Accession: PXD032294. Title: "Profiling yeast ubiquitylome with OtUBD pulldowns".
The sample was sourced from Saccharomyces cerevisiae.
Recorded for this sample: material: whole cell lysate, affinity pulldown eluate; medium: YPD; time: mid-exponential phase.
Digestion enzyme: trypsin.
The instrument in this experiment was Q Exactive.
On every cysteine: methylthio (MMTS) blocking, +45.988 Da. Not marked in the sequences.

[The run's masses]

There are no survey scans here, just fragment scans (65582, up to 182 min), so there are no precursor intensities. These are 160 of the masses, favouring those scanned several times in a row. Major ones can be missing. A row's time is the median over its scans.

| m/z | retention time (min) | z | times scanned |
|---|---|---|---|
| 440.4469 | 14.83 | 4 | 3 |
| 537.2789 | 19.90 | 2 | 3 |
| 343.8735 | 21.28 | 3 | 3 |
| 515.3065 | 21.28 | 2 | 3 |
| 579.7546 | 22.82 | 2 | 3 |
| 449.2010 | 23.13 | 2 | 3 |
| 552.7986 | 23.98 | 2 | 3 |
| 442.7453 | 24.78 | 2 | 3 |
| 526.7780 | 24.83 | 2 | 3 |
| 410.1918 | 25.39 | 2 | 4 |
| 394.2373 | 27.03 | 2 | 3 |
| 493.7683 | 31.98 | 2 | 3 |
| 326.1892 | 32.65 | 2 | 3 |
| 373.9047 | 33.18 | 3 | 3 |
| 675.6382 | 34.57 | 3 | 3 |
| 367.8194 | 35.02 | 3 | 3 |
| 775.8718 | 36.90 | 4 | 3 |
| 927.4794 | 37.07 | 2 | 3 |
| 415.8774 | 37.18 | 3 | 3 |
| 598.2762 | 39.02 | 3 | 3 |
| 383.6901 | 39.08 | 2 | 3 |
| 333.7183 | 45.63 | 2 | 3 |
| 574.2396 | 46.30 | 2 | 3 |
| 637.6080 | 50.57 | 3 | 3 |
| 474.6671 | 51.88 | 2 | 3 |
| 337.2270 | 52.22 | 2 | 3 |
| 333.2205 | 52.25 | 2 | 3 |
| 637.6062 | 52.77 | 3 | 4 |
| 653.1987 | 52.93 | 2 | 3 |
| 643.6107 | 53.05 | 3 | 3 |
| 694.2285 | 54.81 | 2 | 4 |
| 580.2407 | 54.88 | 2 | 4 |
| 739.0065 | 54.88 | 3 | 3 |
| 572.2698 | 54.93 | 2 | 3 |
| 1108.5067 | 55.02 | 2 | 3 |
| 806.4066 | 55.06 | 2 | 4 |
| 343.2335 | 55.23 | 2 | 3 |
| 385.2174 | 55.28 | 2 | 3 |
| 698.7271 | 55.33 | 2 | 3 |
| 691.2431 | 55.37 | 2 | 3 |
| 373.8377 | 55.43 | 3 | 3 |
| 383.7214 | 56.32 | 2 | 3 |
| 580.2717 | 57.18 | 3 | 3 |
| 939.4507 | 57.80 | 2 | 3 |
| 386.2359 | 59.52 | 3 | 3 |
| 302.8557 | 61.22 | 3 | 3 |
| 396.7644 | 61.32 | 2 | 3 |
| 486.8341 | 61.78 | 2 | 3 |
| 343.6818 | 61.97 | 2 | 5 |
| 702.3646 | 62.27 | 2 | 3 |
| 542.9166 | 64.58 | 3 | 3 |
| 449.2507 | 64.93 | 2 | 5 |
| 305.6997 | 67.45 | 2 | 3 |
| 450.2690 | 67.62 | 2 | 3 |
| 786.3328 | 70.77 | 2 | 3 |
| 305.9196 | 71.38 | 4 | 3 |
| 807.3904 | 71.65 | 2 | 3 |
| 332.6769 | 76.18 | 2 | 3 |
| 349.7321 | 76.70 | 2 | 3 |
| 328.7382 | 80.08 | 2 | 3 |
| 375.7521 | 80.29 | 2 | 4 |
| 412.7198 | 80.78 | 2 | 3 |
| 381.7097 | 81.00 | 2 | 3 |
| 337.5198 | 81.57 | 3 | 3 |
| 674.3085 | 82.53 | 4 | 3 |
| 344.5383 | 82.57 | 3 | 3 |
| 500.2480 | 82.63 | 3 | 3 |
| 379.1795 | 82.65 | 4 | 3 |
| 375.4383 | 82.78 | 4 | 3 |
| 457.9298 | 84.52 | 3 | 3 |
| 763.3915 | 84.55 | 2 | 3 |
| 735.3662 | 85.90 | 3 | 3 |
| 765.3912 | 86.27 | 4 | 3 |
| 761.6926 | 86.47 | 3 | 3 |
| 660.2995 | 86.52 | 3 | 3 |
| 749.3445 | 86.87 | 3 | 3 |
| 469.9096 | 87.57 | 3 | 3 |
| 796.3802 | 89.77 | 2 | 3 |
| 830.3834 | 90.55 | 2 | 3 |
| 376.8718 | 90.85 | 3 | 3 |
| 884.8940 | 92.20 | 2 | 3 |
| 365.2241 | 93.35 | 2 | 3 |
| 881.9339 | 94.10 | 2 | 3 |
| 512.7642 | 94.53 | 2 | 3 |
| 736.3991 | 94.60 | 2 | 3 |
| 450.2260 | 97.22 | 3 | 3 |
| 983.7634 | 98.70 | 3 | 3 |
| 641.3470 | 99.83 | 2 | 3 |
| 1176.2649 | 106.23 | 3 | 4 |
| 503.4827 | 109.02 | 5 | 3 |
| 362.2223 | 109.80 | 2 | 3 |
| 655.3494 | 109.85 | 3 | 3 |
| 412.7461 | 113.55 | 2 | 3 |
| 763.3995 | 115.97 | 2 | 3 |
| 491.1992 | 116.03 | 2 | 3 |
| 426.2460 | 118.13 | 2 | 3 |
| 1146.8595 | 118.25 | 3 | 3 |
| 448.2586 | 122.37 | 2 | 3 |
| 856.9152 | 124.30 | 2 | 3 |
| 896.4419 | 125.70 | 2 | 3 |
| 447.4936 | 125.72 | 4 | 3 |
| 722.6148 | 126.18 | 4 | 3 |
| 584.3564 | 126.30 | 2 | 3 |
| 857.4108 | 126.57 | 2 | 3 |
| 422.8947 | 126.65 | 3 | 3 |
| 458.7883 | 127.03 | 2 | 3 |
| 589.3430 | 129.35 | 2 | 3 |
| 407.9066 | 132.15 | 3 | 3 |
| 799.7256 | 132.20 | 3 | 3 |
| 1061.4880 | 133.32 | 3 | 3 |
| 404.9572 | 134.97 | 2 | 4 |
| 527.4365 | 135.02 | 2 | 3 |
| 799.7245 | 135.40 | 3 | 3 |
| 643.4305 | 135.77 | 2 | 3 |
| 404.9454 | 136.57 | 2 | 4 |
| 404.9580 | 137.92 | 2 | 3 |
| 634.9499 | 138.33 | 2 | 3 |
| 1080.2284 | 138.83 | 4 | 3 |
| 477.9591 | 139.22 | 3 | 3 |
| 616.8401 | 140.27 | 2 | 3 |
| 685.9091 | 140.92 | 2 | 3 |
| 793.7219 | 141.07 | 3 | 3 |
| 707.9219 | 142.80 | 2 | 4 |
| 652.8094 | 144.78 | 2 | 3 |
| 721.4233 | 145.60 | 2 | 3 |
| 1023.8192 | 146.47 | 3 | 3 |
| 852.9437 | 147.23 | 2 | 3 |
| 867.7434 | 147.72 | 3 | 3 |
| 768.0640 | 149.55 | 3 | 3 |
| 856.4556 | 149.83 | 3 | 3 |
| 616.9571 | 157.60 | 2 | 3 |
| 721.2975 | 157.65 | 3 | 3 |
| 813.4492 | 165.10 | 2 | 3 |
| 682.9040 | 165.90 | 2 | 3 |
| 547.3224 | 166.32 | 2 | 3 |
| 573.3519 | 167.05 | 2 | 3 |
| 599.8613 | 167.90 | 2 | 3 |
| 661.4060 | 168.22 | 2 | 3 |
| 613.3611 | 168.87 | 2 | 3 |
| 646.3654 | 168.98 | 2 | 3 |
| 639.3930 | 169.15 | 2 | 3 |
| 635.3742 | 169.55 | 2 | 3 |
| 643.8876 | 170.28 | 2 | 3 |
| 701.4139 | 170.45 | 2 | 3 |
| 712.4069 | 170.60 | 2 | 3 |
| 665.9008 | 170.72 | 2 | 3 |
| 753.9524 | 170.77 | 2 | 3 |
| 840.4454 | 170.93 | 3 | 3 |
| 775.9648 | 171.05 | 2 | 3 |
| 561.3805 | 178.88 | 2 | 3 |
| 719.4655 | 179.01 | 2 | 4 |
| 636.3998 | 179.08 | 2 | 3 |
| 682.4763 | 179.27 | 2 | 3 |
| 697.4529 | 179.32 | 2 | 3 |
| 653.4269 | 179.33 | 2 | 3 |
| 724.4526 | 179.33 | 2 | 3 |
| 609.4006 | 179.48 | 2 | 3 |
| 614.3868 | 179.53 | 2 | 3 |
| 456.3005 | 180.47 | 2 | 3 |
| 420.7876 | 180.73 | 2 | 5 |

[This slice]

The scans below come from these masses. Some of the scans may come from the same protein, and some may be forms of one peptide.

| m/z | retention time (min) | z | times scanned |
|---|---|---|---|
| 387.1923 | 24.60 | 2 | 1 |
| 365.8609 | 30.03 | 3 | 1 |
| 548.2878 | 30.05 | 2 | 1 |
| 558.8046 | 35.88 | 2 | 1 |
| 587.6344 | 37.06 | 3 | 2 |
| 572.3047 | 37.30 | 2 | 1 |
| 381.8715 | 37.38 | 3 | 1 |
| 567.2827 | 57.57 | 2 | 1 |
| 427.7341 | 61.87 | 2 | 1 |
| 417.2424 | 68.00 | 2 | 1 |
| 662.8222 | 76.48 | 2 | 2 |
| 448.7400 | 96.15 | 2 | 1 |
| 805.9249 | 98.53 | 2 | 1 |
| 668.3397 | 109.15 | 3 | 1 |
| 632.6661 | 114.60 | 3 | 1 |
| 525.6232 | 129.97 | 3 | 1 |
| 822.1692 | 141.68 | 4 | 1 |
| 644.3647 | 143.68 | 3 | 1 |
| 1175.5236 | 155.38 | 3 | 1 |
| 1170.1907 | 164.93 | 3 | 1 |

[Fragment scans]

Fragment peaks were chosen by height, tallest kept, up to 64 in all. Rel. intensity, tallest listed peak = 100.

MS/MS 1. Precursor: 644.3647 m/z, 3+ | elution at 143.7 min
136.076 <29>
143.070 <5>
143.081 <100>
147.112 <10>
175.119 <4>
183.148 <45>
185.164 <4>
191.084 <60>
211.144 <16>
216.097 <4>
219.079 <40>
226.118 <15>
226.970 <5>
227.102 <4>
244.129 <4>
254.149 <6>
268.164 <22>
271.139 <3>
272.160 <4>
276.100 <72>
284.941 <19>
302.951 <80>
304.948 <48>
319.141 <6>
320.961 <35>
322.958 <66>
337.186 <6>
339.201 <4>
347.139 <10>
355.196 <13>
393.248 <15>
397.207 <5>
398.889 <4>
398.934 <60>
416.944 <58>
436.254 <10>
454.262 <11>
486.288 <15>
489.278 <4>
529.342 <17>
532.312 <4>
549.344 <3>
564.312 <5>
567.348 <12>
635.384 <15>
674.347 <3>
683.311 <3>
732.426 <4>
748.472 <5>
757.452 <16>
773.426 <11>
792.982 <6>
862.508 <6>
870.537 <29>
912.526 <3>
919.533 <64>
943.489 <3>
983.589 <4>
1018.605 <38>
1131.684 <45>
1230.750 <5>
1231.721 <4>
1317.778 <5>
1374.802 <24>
Assignment: SMGAPIGSVLVGNLK[GG]FVK
Chance of being right: 90%
Other possibilities: none close
Matched peaks: 147.112: y1, 191.084: a2, 219.079: b2, 226.118: internal GAP, 244.129: internal GSV, 268.164: internal PIG, 271.139: internal VGN, 276.100: b3, 319.141: a4, 339.201: internal GAPI, 347.139: b4, 355.196: internal PIGS, 393.248: y3, 454.262: internal PIGSV, 489.278: internal K[GG]FV, 567.348: internal PIGSVL, 635.384: y4, 683.311: b8-H2O, 748.472: y5, 792.982: y14++, 862.508: y6, 919.533: y7, 1018.605: y8, 1131.684: y9, 1230.750: y10, 1317.778: y11, 1374.802: y12

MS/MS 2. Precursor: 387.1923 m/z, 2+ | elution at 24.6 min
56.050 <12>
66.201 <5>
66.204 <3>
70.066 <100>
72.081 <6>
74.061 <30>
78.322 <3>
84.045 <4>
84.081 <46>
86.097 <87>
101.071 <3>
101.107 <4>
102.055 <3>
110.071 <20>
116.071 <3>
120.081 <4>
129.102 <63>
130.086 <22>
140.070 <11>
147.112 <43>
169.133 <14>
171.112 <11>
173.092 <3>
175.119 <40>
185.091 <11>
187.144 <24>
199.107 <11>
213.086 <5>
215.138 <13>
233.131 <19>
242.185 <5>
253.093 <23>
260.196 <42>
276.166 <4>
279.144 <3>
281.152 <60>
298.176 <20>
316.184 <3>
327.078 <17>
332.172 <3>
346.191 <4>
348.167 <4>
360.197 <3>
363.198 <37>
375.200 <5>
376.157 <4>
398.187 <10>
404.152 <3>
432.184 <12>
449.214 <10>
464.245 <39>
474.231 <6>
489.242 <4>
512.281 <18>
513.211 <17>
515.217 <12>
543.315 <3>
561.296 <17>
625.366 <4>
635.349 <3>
Assignment: [Gln->pyro-Glu]-QTPTSTR
Chance of being right: 98%
Other possibilities: none close
Matched peaks: 70.066: imm P, 74.061: imm T, 84.045: a1, 101.071: imm Q, 175.119: y1, 185.091: a2, 213.086: b2, 276.166: y2, 281.152: y5++, 363.198: y3, 464.245: y4, 561.296: y5

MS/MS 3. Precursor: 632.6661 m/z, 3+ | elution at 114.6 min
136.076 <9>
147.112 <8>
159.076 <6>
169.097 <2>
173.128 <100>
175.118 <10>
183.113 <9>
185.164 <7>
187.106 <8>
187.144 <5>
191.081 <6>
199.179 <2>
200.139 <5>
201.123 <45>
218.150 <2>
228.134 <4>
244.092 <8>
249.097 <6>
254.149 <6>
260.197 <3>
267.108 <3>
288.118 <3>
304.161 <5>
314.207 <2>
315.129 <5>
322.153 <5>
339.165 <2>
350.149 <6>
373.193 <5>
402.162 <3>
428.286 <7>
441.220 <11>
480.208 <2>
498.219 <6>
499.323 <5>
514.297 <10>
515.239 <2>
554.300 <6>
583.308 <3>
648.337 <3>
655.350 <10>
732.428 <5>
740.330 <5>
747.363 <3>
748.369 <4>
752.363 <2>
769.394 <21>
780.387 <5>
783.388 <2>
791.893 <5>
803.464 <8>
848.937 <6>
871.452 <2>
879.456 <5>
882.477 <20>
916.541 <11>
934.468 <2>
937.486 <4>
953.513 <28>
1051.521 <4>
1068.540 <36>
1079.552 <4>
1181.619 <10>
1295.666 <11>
Assignment: TVLSAENLDALNTLHER
Chance of being right: 99%
Other possibilities: none close
Matched peaks: 159.076: internal SA, 173.128: a2, 175.118: y1, 183.113: b2-H2O, 200.139: internal NL-CO, 201.123: b2, 228.134: internal NL, 244.092: internal EN, 249.097: internal HE-H2O, 267.108: internal HE, 288.118: internal SAE, 304.161: y2, 314.207: b3, 315.129: internal AEN, 402.162: internal SAEN, 441.220: y3, 554.300: y4, 583.308: b6-H2O, 648.337: y11++, 655.350: y5, 748.369: y13++, 752.363: y6-NH3, 769.394: y6, 791.893: y14++, 882.477: y7, 953.513: y8, 1051.521: y9-NH3, 1068.540: y9, 1181.619: y10, 1295.666: y11

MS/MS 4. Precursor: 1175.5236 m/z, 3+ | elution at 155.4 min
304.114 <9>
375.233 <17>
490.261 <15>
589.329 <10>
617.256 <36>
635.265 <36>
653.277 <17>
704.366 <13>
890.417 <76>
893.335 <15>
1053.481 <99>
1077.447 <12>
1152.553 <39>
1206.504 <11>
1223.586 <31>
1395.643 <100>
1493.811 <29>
Assignment: SDTFTTPTAEM[Oxidation]M[Oxidation]EAALEASIGDAVYGEDVDTVR
Chance of being right: 90%
Other possibilities: none close
Matched peaks: 304.114: b3, 375.233: y3, 490.261: y4, 589.329: y5, 635.265: b6-H2O, 653.277: b6, 704.366: y6, 890.417: y8, 1053.481: y9, 1152.553: y10, 1223.586: y11, 1395.643: y13

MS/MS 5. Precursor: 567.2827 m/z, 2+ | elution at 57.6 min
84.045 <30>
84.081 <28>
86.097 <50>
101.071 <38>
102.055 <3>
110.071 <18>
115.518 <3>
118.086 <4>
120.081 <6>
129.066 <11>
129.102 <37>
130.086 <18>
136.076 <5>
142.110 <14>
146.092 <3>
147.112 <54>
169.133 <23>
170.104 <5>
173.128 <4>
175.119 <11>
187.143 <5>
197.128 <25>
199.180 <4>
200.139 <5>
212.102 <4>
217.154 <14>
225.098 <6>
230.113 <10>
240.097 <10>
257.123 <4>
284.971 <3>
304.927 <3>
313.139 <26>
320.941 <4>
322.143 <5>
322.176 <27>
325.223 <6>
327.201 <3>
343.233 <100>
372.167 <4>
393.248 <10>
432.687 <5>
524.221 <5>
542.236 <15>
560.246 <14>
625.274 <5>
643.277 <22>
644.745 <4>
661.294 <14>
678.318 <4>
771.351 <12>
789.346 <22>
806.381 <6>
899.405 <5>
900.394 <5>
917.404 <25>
Assignment: HSFSTTQQVV
Chance of being right: 99%
Other possibilities: none close
Matched peaks: 84.045: imm Q-NH3, 101.071: imm Q, 110.071: imm H, 118.086: y1, 120.081: imm F, 217.154: y2, 225.098: b2, 322.143: b6-H2O++, 327.201: y3-H2O, 372.167: b3, 542.236: b5-H2O, 560.246: b5, 643.277: b6-H2O, 661.294: b6, 789.346: b7, 899.405: b8-H2O, 917.404: b8

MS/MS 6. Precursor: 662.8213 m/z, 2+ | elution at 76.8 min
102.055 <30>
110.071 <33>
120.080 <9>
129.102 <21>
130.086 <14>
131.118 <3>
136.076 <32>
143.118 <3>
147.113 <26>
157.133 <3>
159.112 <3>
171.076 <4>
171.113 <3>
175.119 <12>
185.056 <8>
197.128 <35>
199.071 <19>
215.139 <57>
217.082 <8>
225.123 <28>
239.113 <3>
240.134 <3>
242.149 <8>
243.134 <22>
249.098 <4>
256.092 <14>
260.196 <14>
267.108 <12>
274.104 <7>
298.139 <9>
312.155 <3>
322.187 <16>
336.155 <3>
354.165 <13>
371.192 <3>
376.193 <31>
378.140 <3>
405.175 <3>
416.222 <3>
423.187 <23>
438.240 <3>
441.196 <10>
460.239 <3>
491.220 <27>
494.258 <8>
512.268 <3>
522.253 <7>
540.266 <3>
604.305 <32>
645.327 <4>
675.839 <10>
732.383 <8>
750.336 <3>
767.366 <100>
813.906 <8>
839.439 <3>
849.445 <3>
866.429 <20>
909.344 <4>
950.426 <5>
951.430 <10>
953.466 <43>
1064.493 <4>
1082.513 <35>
Assignment: ELESVYLDSNR
Chance of being right: 99%
Other possibilities: none close
Matched peaks: 102.055: a1, 136.076: imm Y, 175.119: y1, 199.071: internal ES-H2O, 215.139: a2, 217.082: internal ES, 225.123: b2-H2O, 243.134: b2, 354.165: b3-H2O, 376.193: y3, 441.196: b4-H2O, 491.220: y4, 540.266: b5-H2O, 604.305: y5, 750.336: y6-NH3, 767.366: y6, 866.429: y7, 953.466: y8, 1064.493: y9-H2O, 1082.513: y9

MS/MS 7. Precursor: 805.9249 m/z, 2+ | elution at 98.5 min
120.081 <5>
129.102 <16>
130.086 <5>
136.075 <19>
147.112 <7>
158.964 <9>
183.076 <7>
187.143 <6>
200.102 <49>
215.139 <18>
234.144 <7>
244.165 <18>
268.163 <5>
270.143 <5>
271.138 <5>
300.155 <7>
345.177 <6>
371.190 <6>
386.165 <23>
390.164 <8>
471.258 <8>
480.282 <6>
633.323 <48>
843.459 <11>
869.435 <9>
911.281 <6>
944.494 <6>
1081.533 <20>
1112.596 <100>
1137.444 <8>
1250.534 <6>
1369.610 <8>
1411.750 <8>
Assignment: AQADIPATPIPYEPK
Chance of being right: 99%
Other possibilities: none close
Matched peaks: 129.102: y1-H2O, 130.086: y1-NH3, 136.075: imm Y, 147.112: y1, 183.076: b2-NH3, 200.102: b2, 244.165: y2, 270.143: internal PAT, 271.138: b3, 300.155: internal ADI, 386.165: b4, 390.164: internal PYE, 471.258: internal PIPY, 480.282: internal PATPI, 633.323: y5, 843.459: y7, 1112.596: y10, 1411.750: y13

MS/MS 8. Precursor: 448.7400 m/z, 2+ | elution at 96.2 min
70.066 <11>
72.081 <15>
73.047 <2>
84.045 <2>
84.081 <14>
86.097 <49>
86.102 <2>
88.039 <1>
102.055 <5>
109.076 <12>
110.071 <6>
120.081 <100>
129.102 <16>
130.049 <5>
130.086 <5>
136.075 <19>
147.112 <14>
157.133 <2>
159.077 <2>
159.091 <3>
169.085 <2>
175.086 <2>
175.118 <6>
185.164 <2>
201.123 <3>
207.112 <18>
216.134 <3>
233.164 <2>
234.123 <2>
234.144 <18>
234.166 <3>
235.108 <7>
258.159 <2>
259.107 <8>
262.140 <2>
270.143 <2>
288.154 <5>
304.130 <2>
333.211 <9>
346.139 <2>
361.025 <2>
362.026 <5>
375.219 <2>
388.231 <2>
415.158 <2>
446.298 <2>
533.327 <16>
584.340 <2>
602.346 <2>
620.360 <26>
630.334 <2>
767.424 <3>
Assignment: [Acetyl]-SFSSIVSK
Chance of being right: 99%
Other possibilities: none close
Matched peaks: 72.081: imm V, 84.081: imm K-NH3, 86.097: imm L/I, 102.055: a1, 120.081: imm F, 129.102: y1-H2O, 130.049: b1, 130.086: y1-NH3, 147.112: y1, 201.123: internal SI, 207.112: internal FS-CO, 216.134: y2-H2O, 234.144: y2, 235.108: internal FS, 258.159: y5-H2O++, 259.107: b2-H2O, 270.143: internal SSI-H2O, 288.154: internal SSI, 333.211: y3, 346.139: b3-H2O, 446.298: y4, 533.327: y5, 602.346: y6-H2O, 620.360: y6, 767.424: y7

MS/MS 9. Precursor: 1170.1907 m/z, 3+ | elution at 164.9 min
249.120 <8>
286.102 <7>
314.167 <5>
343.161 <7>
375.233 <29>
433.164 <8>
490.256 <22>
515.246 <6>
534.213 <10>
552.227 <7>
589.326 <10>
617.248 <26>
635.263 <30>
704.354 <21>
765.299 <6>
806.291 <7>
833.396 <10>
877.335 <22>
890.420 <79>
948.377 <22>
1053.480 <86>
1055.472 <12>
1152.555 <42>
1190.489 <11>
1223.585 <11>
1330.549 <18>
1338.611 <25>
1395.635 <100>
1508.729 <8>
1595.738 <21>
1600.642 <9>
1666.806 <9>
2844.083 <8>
Against scan 4, the neutral mass is about 16.00 Da lighter. Recurring here: scan 4's y4, y5, y6, y8, y9, y10, y11 and y13.
Assignment: SDTFTTPTAEM[Oxidation]MEAALEASIGDAVYGEDVDTVR
Chance of being right: 50%
Other possibilities: SDTFTTPTAEMM[Oxidation]EAALEASIGDAVYGEDVDTVR [50%]
The site of the modification is ambiguous.
Matched peaks for the first candidate: 286.102: b3-H2O, 314.167: internal ALE, 343.161: internal GDAV, 375.233: y3, 433.164: b4-H2O, 490.256: y4, 534.213: b5-H2O, 552.227: b5, 589.326: y5, 635.263: b6-H2O, 704.354: y6, 833.396: y7, 890.420: y8, 1053.480: y9, 1152.555: y10, 1223.585: y11, 1338.611: y12, 1395.635: y13, 1508.729: y14, 1595.738: y15, 1600.642: b15

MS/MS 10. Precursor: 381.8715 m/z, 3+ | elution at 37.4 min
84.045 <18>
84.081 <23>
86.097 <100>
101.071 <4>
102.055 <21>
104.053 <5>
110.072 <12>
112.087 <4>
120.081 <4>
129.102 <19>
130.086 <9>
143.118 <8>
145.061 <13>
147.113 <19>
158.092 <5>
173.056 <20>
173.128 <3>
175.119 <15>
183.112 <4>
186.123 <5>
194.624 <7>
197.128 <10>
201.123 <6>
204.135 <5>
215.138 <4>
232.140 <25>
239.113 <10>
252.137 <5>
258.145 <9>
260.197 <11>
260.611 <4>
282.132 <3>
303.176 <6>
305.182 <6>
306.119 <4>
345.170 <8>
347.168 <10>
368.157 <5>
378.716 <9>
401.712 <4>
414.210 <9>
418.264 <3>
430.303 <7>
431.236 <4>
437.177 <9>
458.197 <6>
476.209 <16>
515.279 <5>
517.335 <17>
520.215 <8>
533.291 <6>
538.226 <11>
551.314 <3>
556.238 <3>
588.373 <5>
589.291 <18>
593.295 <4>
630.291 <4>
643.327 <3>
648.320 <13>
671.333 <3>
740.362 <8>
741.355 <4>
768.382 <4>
Assignment: HTESTASGIIK
Chance of being right: 99%
Other possibilities: none close
Matched peaks: 84.045: imm E-H2O, 84.081: imm K-NH3, 86.097: imm L/I, 102.055: imm E, 110.072: imm H, 129.102: y1-H2O, 130.086: y1-NH3, 147.113: y1, 239.113: b2, 258.145: internal SGI, 260.197: y2, 368.157: b3, 430.303: y4, 437.177: b4-H2O, 517.335: y5, 538.226: b5-H2O, 556.238: b5, 588.373: y6

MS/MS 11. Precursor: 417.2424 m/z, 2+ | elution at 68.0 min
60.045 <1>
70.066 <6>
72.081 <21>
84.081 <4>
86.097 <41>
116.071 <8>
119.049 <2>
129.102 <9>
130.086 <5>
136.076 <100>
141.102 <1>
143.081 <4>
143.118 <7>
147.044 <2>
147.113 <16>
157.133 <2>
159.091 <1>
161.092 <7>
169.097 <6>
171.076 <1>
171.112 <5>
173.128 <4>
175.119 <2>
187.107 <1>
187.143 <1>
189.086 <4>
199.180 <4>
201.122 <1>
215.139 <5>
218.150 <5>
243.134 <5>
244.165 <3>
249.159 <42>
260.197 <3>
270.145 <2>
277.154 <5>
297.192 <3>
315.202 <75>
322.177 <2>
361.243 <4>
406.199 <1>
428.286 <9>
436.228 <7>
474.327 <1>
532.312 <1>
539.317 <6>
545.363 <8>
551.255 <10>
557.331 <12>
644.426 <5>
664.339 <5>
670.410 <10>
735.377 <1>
Assignment: YLEIPAK
Chance of being right: 99%
Other possibilities: none close
Matched peaks: 70.066: imm P, 84.081: imm K-NH3, 86.097: imm L/I, 129.102: y1-H2O, 130.086: y1-NH3, 136.076: imm Y, 141.102: internal PA-CO, 147.113: y1, 169.097: internal PA, 201.122: y2-NH3, 215.139: internal LE-CO, 218.150: y2, 243.134: internal LE, 249.159: a2, 277.154: b2, 297.192: y3-H2O, 315.202: y3, 406.199: b3, 428.286: y4, 539.317: y5-H2O, 557.331: y5, 670.410: y6

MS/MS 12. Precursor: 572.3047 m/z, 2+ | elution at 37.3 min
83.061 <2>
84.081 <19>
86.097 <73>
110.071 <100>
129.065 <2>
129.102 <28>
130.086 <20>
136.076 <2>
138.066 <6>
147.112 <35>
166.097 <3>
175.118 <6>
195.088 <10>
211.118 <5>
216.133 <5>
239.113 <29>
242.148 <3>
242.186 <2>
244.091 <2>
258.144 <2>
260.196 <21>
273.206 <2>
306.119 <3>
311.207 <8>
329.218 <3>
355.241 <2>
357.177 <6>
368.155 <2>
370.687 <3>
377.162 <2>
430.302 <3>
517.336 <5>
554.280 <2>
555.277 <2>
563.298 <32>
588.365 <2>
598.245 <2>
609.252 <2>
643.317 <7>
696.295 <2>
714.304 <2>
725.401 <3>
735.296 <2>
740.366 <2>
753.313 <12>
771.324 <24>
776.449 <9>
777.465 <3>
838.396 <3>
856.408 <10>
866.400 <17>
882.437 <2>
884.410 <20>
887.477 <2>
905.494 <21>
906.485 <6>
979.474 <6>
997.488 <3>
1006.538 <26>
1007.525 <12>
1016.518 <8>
The same neutral mass as scan 10, at another charge and at about the same time. The peaks in common include that scan's b2, b3, y1, y2, y4, y5 and y6.
Assignment: HTESTASGIIK
Chance of being right: 99%
Other possibilities: none close
Matched peaks: 84.081: imm K-NH3, 86.097: imm L/I, 110.071: imm H, 129.102: y1-H2O, 130.086: y1-NH3, 147.112: y1, 211.118: a2, 239.113: b2, 242.186: y2-H2O, 258.144: internal SGI, 260.196: y2, 368.155: b3, 377.162: b8-H2O++, 430.302: y4, 517.336: y5, 563.298: precursor-H2O++, 588.365: y6, 696.295: b7-H2O, 714.304: b7, 753.313: b8-H2O, 771.324: b8, 776.449: y8, 866.400: b9-H2O, 884.410: b9, 887.477: y9-H2O, 905.494: y9, 979.474: b10-H2O, 997.488: b10, 1006.538: y10

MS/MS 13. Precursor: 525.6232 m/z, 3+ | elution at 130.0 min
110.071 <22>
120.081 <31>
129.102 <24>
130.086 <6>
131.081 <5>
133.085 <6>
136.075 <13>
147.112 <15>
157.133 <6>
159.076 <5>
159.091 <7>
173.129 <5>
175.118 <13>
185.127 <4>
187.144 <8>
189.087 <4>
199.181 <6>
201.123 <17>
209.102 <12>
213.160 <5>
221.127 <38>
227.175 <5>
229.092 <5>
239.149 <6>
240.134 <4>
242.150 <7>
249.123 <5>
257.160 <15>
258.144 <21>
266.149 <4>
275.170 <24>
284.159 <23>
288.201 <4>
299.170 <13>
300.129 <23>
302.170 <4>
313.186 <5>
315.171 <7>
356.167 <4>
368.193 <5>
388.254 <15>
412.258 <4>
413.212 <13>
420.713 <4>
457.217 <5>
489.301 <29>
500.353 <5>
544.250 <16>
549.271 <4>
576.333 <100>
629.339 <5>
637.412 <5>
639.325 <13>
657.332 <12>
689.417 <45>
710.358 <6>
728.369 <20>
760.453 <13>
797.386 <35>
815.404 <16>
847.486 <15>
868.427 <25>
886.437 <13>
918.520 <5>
Assignment: TFAHSLASALSTLQK
Chance of being right: 99%
Other possibilities: none close
Matched peaks: 110.071: imm H, 120.081: imm F, 129.102: y1-H2O, 130.086: y1-NH3, 131.081: internal AS-CO, 147.112: y1, 157.133: internal LA-CO, 159.076: internal AS, 173.129: internal SL-CO, 185.127: internal LA, 189.087: internal ST, 201.123: internal SL, 209.102: internal AH, 221.127: a2, 242.150: internal LQ, 249.123: b2, 257.160: y2-H2O, 258.144: y2-NH3, 275.170: y2, 284.159: internal LST-H2O, 302.170: internal LST, 356.167: internal FAH, 388.254: y3, 457.217: b4, 489.301: y4, 544.250: b5, 576.333: y5, 629.339: a6, 639.325: b6-H2O, 657.332: b6, 689.417: y6, 710.358: b7-H2O, 728.369: b7, 760.453: y7, 797.386: b8-H2O, 815.404: b8, 847.486: y8, 868.427: b9-H2O, 886.437: b9, 918.520: y9

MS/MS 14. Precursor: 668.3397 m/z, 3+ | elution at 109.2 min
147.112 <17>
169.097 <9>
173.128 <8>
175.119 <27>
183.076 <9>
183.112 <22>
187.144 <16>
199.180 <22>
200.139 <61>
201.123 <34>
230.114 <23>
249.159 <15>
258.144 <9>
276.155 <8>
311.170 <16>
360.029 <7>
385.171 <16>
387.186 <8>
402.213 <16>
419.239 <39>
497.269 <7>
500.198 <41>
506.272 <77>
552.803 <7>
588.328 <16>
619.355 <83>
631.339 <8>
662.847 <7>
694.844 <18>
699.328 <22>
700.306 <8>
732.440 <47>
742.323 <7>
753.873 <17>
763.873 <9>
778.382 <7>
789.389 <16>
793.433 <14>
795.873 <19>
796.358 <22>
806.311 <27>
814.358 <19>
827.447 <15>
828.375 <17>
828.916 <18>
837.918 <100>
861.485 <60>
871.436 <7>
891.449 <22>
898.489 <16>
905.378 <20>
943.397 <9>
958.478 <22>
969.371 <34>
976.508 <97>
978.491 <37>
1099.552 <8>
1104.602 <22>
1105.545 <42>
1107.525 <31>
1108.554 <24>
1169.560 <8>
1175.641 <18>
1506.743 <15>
Assignment: [Acetyl]-SAKPATDDAKDELLSPFR
Chance of being right: 99%
Other possibilities: none close
Matched peaks: 169.097: internal PA, 173.128: internal LS-CO, 175.119: y1, 183.076: b2-H2O, 183.112: internal LS-H2O, 200.139: internal AK, 201.123: internal LS, 311.170: b3-H2O, 385.171: internal PATD, 402.213: y3-NH3, 419.239: y3, 497.269: b5, 500.198: internal PATDD, 506.272: y4, 552.803: y9++, 588.328: y10++, 619.355: y5, 694.844: y12-NH3++, 732.440: y6, 753.873: y13++, 789.389: y14++, 828.375: b8, 828.916: y15-H2O++, 837.918: y15++, 861.485: y7, 976.508: y8, 1104.602: y9, 1175.641: y10, 1506.743: y13

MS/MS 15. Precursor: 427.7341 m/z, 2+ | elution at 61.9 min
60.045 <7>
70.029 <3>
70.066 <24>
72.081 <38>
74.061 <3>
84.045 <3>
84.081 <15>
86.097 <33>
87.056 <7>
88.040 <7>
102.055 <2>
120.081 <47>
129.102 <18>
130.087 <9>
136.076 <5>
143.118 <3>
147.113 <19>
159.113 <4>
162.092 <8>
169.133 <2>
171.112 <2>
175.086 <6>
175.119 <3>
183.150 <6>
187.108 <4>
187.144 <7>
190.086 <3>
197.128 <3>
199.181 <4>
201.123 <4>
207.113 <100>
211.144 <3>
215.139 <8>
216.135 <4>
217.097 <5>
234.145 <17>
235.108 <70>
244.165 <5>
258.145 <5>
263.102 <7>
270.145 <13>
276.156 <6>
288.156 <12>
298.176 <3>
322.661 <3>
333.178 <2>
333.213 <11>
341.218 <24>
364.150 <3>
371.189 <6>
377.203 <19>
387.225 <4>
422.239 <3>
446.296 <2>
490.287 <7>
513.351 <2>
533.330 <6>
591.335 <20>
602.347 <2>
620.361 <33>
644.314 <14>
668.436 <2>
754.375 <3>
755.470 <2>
Compared with scan 8, the neutral mass is about 42.01 Da lighter. Recurring here: scan 8's y1, y2, y3, y4, y5 and y6.
Assignment: SFSSIVSK
Chance of being right: 99%
Other possibilities: none close
Matched peaks: 60.045: a1, 72.081: imm V, 84.081: imm K-NH3, 86.097: imm L/I, 120.081: imm F, 129.102: y1-H2O, 130.087: y1-NH3, 147.113: y1, 159.113: internal VS-CO, 187.108: internal VS, 201.123: internal SI, 207.113: a2, 215.139: y4-NH3++, 216.135: y2-H2O, 217.097: b2-H2O, 234.145: y2, 235.108: b2, 270.145: internal SSI-H2O, 288.156: internal SSI, 333.213: y3, 387.225: internal SSIV, 446.296: y4, 533.330: y5, 602.347: y6-H2O, 620.361: y6
Apparently also in the isolation window: DFTITEK (2+, m/z 427.22): 263.102: b2, 276.156: y2, 364.150: b3, 377.203: y3, 490.287: y4, 591.335: y5

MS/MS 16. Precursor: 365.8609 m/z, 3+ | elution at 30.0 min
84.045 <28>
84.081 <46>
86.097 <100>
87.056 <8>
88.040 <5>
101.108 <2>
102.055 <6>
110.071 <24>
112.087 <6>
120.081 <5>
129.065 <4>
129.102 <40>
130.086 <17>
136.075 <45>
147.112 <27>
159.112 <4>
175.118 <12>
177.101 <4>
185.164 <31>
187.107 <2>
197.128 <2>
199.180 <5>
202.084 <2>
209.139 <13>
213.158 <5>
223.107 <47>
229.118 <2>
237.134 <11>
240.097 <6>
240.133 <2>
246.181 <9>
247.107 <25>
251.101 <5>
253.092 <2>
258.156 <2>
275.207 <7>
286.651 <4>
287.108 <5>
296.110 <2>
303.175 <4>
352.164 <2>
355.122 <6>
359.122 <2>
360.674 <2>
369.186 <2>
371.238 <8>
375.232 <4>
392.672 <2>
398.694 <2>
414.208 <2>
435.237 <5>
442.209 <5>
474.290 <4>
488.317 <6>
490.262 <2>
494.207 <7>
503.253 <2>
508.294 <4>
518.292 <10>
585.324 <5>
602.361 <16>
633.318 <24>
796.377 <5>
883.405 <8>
Assignment: LVSYDNEKK
Chance of being right: 99%
Other possibilities: none close
Matched peaks: 84.045: imm E-H2O, 84.081: imm K-NH3, 86.097: imm L/I, 87.056: imm N, 88.040: imm D, 101.108: imm K, 102.055: imm E, 129.102: y1-H2O, 130.086: y1-NH3, 136.075: imm Y, 147.112: y1, 159.112: internal VS-CO, 185.164: a2, 187.107: internal VS, 213.158: b2, 223.107: internal SY-CO, 251.101: internal SY, 275.207: y2, 398.694: y6++, 442.209: y7++, 518.292: y4, 633.318: y5, 796.377: y6, 883.405: y7

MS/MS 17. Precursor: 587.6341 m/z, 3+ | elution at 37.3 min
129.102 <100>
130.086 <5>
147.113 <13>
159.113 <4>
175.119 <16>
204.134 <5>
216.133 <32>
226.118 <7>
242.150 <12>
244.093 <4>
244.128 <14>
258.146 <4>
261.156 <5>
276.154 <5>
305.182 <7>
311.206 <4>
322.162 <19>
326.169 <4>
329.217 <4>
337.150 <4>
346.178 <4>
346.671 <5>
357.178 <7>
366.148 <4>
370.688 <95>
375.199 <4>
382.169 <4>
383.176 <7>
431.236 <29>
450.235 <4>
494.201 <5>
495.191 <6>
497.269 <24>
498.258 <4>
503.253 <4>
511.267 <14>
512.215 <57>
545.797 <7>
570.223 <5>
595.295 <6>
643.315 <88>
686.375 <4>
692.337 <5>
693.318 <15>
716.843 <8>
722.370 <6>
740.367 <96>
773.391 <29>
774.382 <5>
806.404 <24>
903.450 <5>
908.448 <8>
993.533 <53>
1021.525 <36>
Assignment: no reliable match

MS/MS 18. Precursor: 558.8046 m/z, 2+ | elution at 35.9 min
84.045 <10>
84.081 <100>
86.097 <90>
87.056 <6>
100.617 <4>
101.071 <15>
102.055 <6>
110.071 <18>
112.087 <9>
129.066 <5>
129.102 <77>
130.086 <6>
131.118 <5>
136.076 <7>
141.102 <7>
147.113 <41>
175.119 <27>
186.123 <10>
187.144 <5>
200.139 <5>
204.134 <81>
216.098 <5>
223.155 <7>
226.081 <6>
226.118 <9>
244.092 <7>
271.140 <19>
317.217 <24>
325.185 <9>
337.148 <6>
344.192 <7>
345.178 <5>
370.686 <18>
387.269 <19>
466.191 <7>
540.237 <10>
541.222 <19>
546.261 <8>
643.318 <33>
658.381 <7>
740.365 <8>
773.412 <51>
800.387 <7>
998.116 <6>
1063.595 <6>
Assignment: unassigned

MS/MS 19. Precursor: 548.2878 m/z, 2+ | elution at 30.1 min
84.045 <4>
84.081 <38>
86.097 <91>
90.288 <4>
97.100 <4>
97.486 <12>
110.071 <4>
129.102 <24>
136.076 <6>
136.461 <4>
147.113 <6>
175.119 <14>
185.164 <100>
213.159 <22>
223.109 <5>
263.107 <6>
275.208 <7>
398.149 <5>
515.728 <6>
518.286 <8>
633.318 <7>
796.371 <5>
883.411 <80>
The same neutral mass as scan 16, at another charge and at about the same time. Recurring here: scan 16's b2, y1, y2, y4, y5, y6 and y7.
Assignment: LVSYDNEKK
Chance of being right: 99%
Other possibilities: none close
Matched peaks: 84.045: imm E-H2O, 84.081: imm K-NH3, 86.097: imm L/I, 129.102: y1-H2O, 136.076: imm Y, 147.113: y1, 185.164: a2, 213.159: b2, 275.208: y2, 518.286: y4, 633.318: y5, 796.371: y6, 883.411: y7

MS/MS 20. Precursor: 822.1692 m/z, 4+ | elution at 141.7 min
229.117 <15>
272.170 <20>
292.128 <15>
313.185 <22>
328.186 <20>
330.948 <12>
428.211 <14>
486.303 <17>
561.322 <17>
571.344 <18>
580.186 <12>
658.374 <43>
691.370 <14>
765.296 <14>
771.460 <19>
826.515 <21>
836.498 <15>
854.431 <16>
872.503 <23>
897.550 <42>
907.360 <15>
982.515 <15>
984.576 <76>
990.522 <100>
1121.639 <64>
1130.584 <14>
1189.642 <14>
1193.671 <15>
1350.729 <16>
Assignment: NVVDIFSDDDGKPSSSSLASAAHSANLITIPR at M+1
Chance of being right: 90%
Other possibilities: none close
Matched peaks: 229.117: internal DI, 272.170: y2, 313.185: b3, 328.186: internal VDI, 428.211: b4, 486.303: y4, 561.322: y10++, 826.515: y7, 897.550: y8, 984.576: y9, 990.522: y20++, 1121.639: y10, 1350.729: y13

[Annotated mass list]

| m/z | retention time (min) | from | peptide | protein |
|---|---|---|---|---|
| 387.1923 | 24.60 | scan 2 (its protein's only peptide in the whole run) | [Gln->pyro-Glu]-QTPTSTR | SBH2 (rests on one peptide) |
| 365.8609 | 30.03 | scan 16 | LVSYDNEKK | SLA1 |
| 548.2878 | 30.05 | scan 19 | LVSYDNEKK | SLA1 |
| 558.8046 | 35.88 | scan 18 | unknown | - |
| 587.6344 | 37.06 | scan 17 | unknown | - |
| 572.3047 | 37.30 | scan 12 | HTESTASGIIK | SLA1 |
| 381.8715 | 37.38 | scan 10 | HTESTASGIIK | SLA1 |
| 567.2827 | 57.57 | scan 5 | HSFSTTQQVV | NRT1 |
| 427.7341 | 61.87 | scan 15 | SFSSIVSK | NRT1 |
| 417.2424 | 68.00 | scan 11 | YLEIPAK | NRT1 |
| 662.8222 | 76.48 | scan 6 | ELESVYLDSNR | MIG2 |
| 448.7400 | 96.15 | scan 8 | [Acetyl]-SFSSIVSK | NRT1 |
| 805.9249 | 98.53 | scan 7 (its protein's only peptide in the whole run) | AQADIPATPIPYEPK | MCM21 (rests on one peptide) |
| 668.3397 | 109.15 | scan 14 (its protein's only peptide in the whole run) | [Acetyl]-SAKPATDDAKDELLSPFR | AIM19 (rests on one peptide) |
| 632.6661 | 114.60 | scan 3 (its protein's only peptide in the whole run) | TVLSAENLDALNTLHER | YAT1 (rests on one peptide) |
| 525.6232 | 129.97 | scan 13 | TFAHSLASALSTLQK | MIG2 |
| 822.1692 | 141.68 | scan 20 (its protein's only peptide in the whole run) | NVVDIFSDDDGKPSSSSLASAAHSANLITIPR at M+1 | YAT1 (rests on one peptide) |
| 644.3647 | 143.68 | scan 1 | SMGAPIGSVLVGNLK[GG]FVK | GLY1 |
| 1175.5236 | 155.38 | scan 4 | SDTFTTPTAEM[Oxidation]M[Oxidation]EAALEASIGDAVYGEDVDTVR | GLY1 |
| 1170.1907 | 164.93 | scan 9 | SDTFTTPTAEM[Oxidation]MEAALEASIGDAVYGEDVDTVR (site uncertain) | GLY1 |

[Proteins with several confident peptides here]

- Scans 1, 4 and 9: 2 peptides of Low specificity L-threonine aldolase (GLY1, P37303). These scans cover residues 19-51 and 214-231 of its 387 residues.
- Scans 3 and 20: 2 peptides of Putative mitochondrial carnitine O-acetyltransferase (YAT1, P80235). These scans cover residues 38-54 and 376-407 of its 687 residues.
- Scans 5, 8, 11 and 15: 3 peptides of Nicotinamide riboside transporter 1 (NRT1, Q08485). These scans cover residues 2-9, 13-19 and 589-598 of its 598 residues.
- Scans 6 and 13: 2 peptides of Regulatory protein MIG2 (MIG2, P53035). These scans cover residues 240-254 and 300-310 of its 382 residues.
- Scans 10, 12, 16 and 19: 2 peptides of Actin cytoskeleton-regulatory complex protein SLA1 (SLA1, P32790). These scans cover residues 295-303 and 418-428 of its 1244 residues.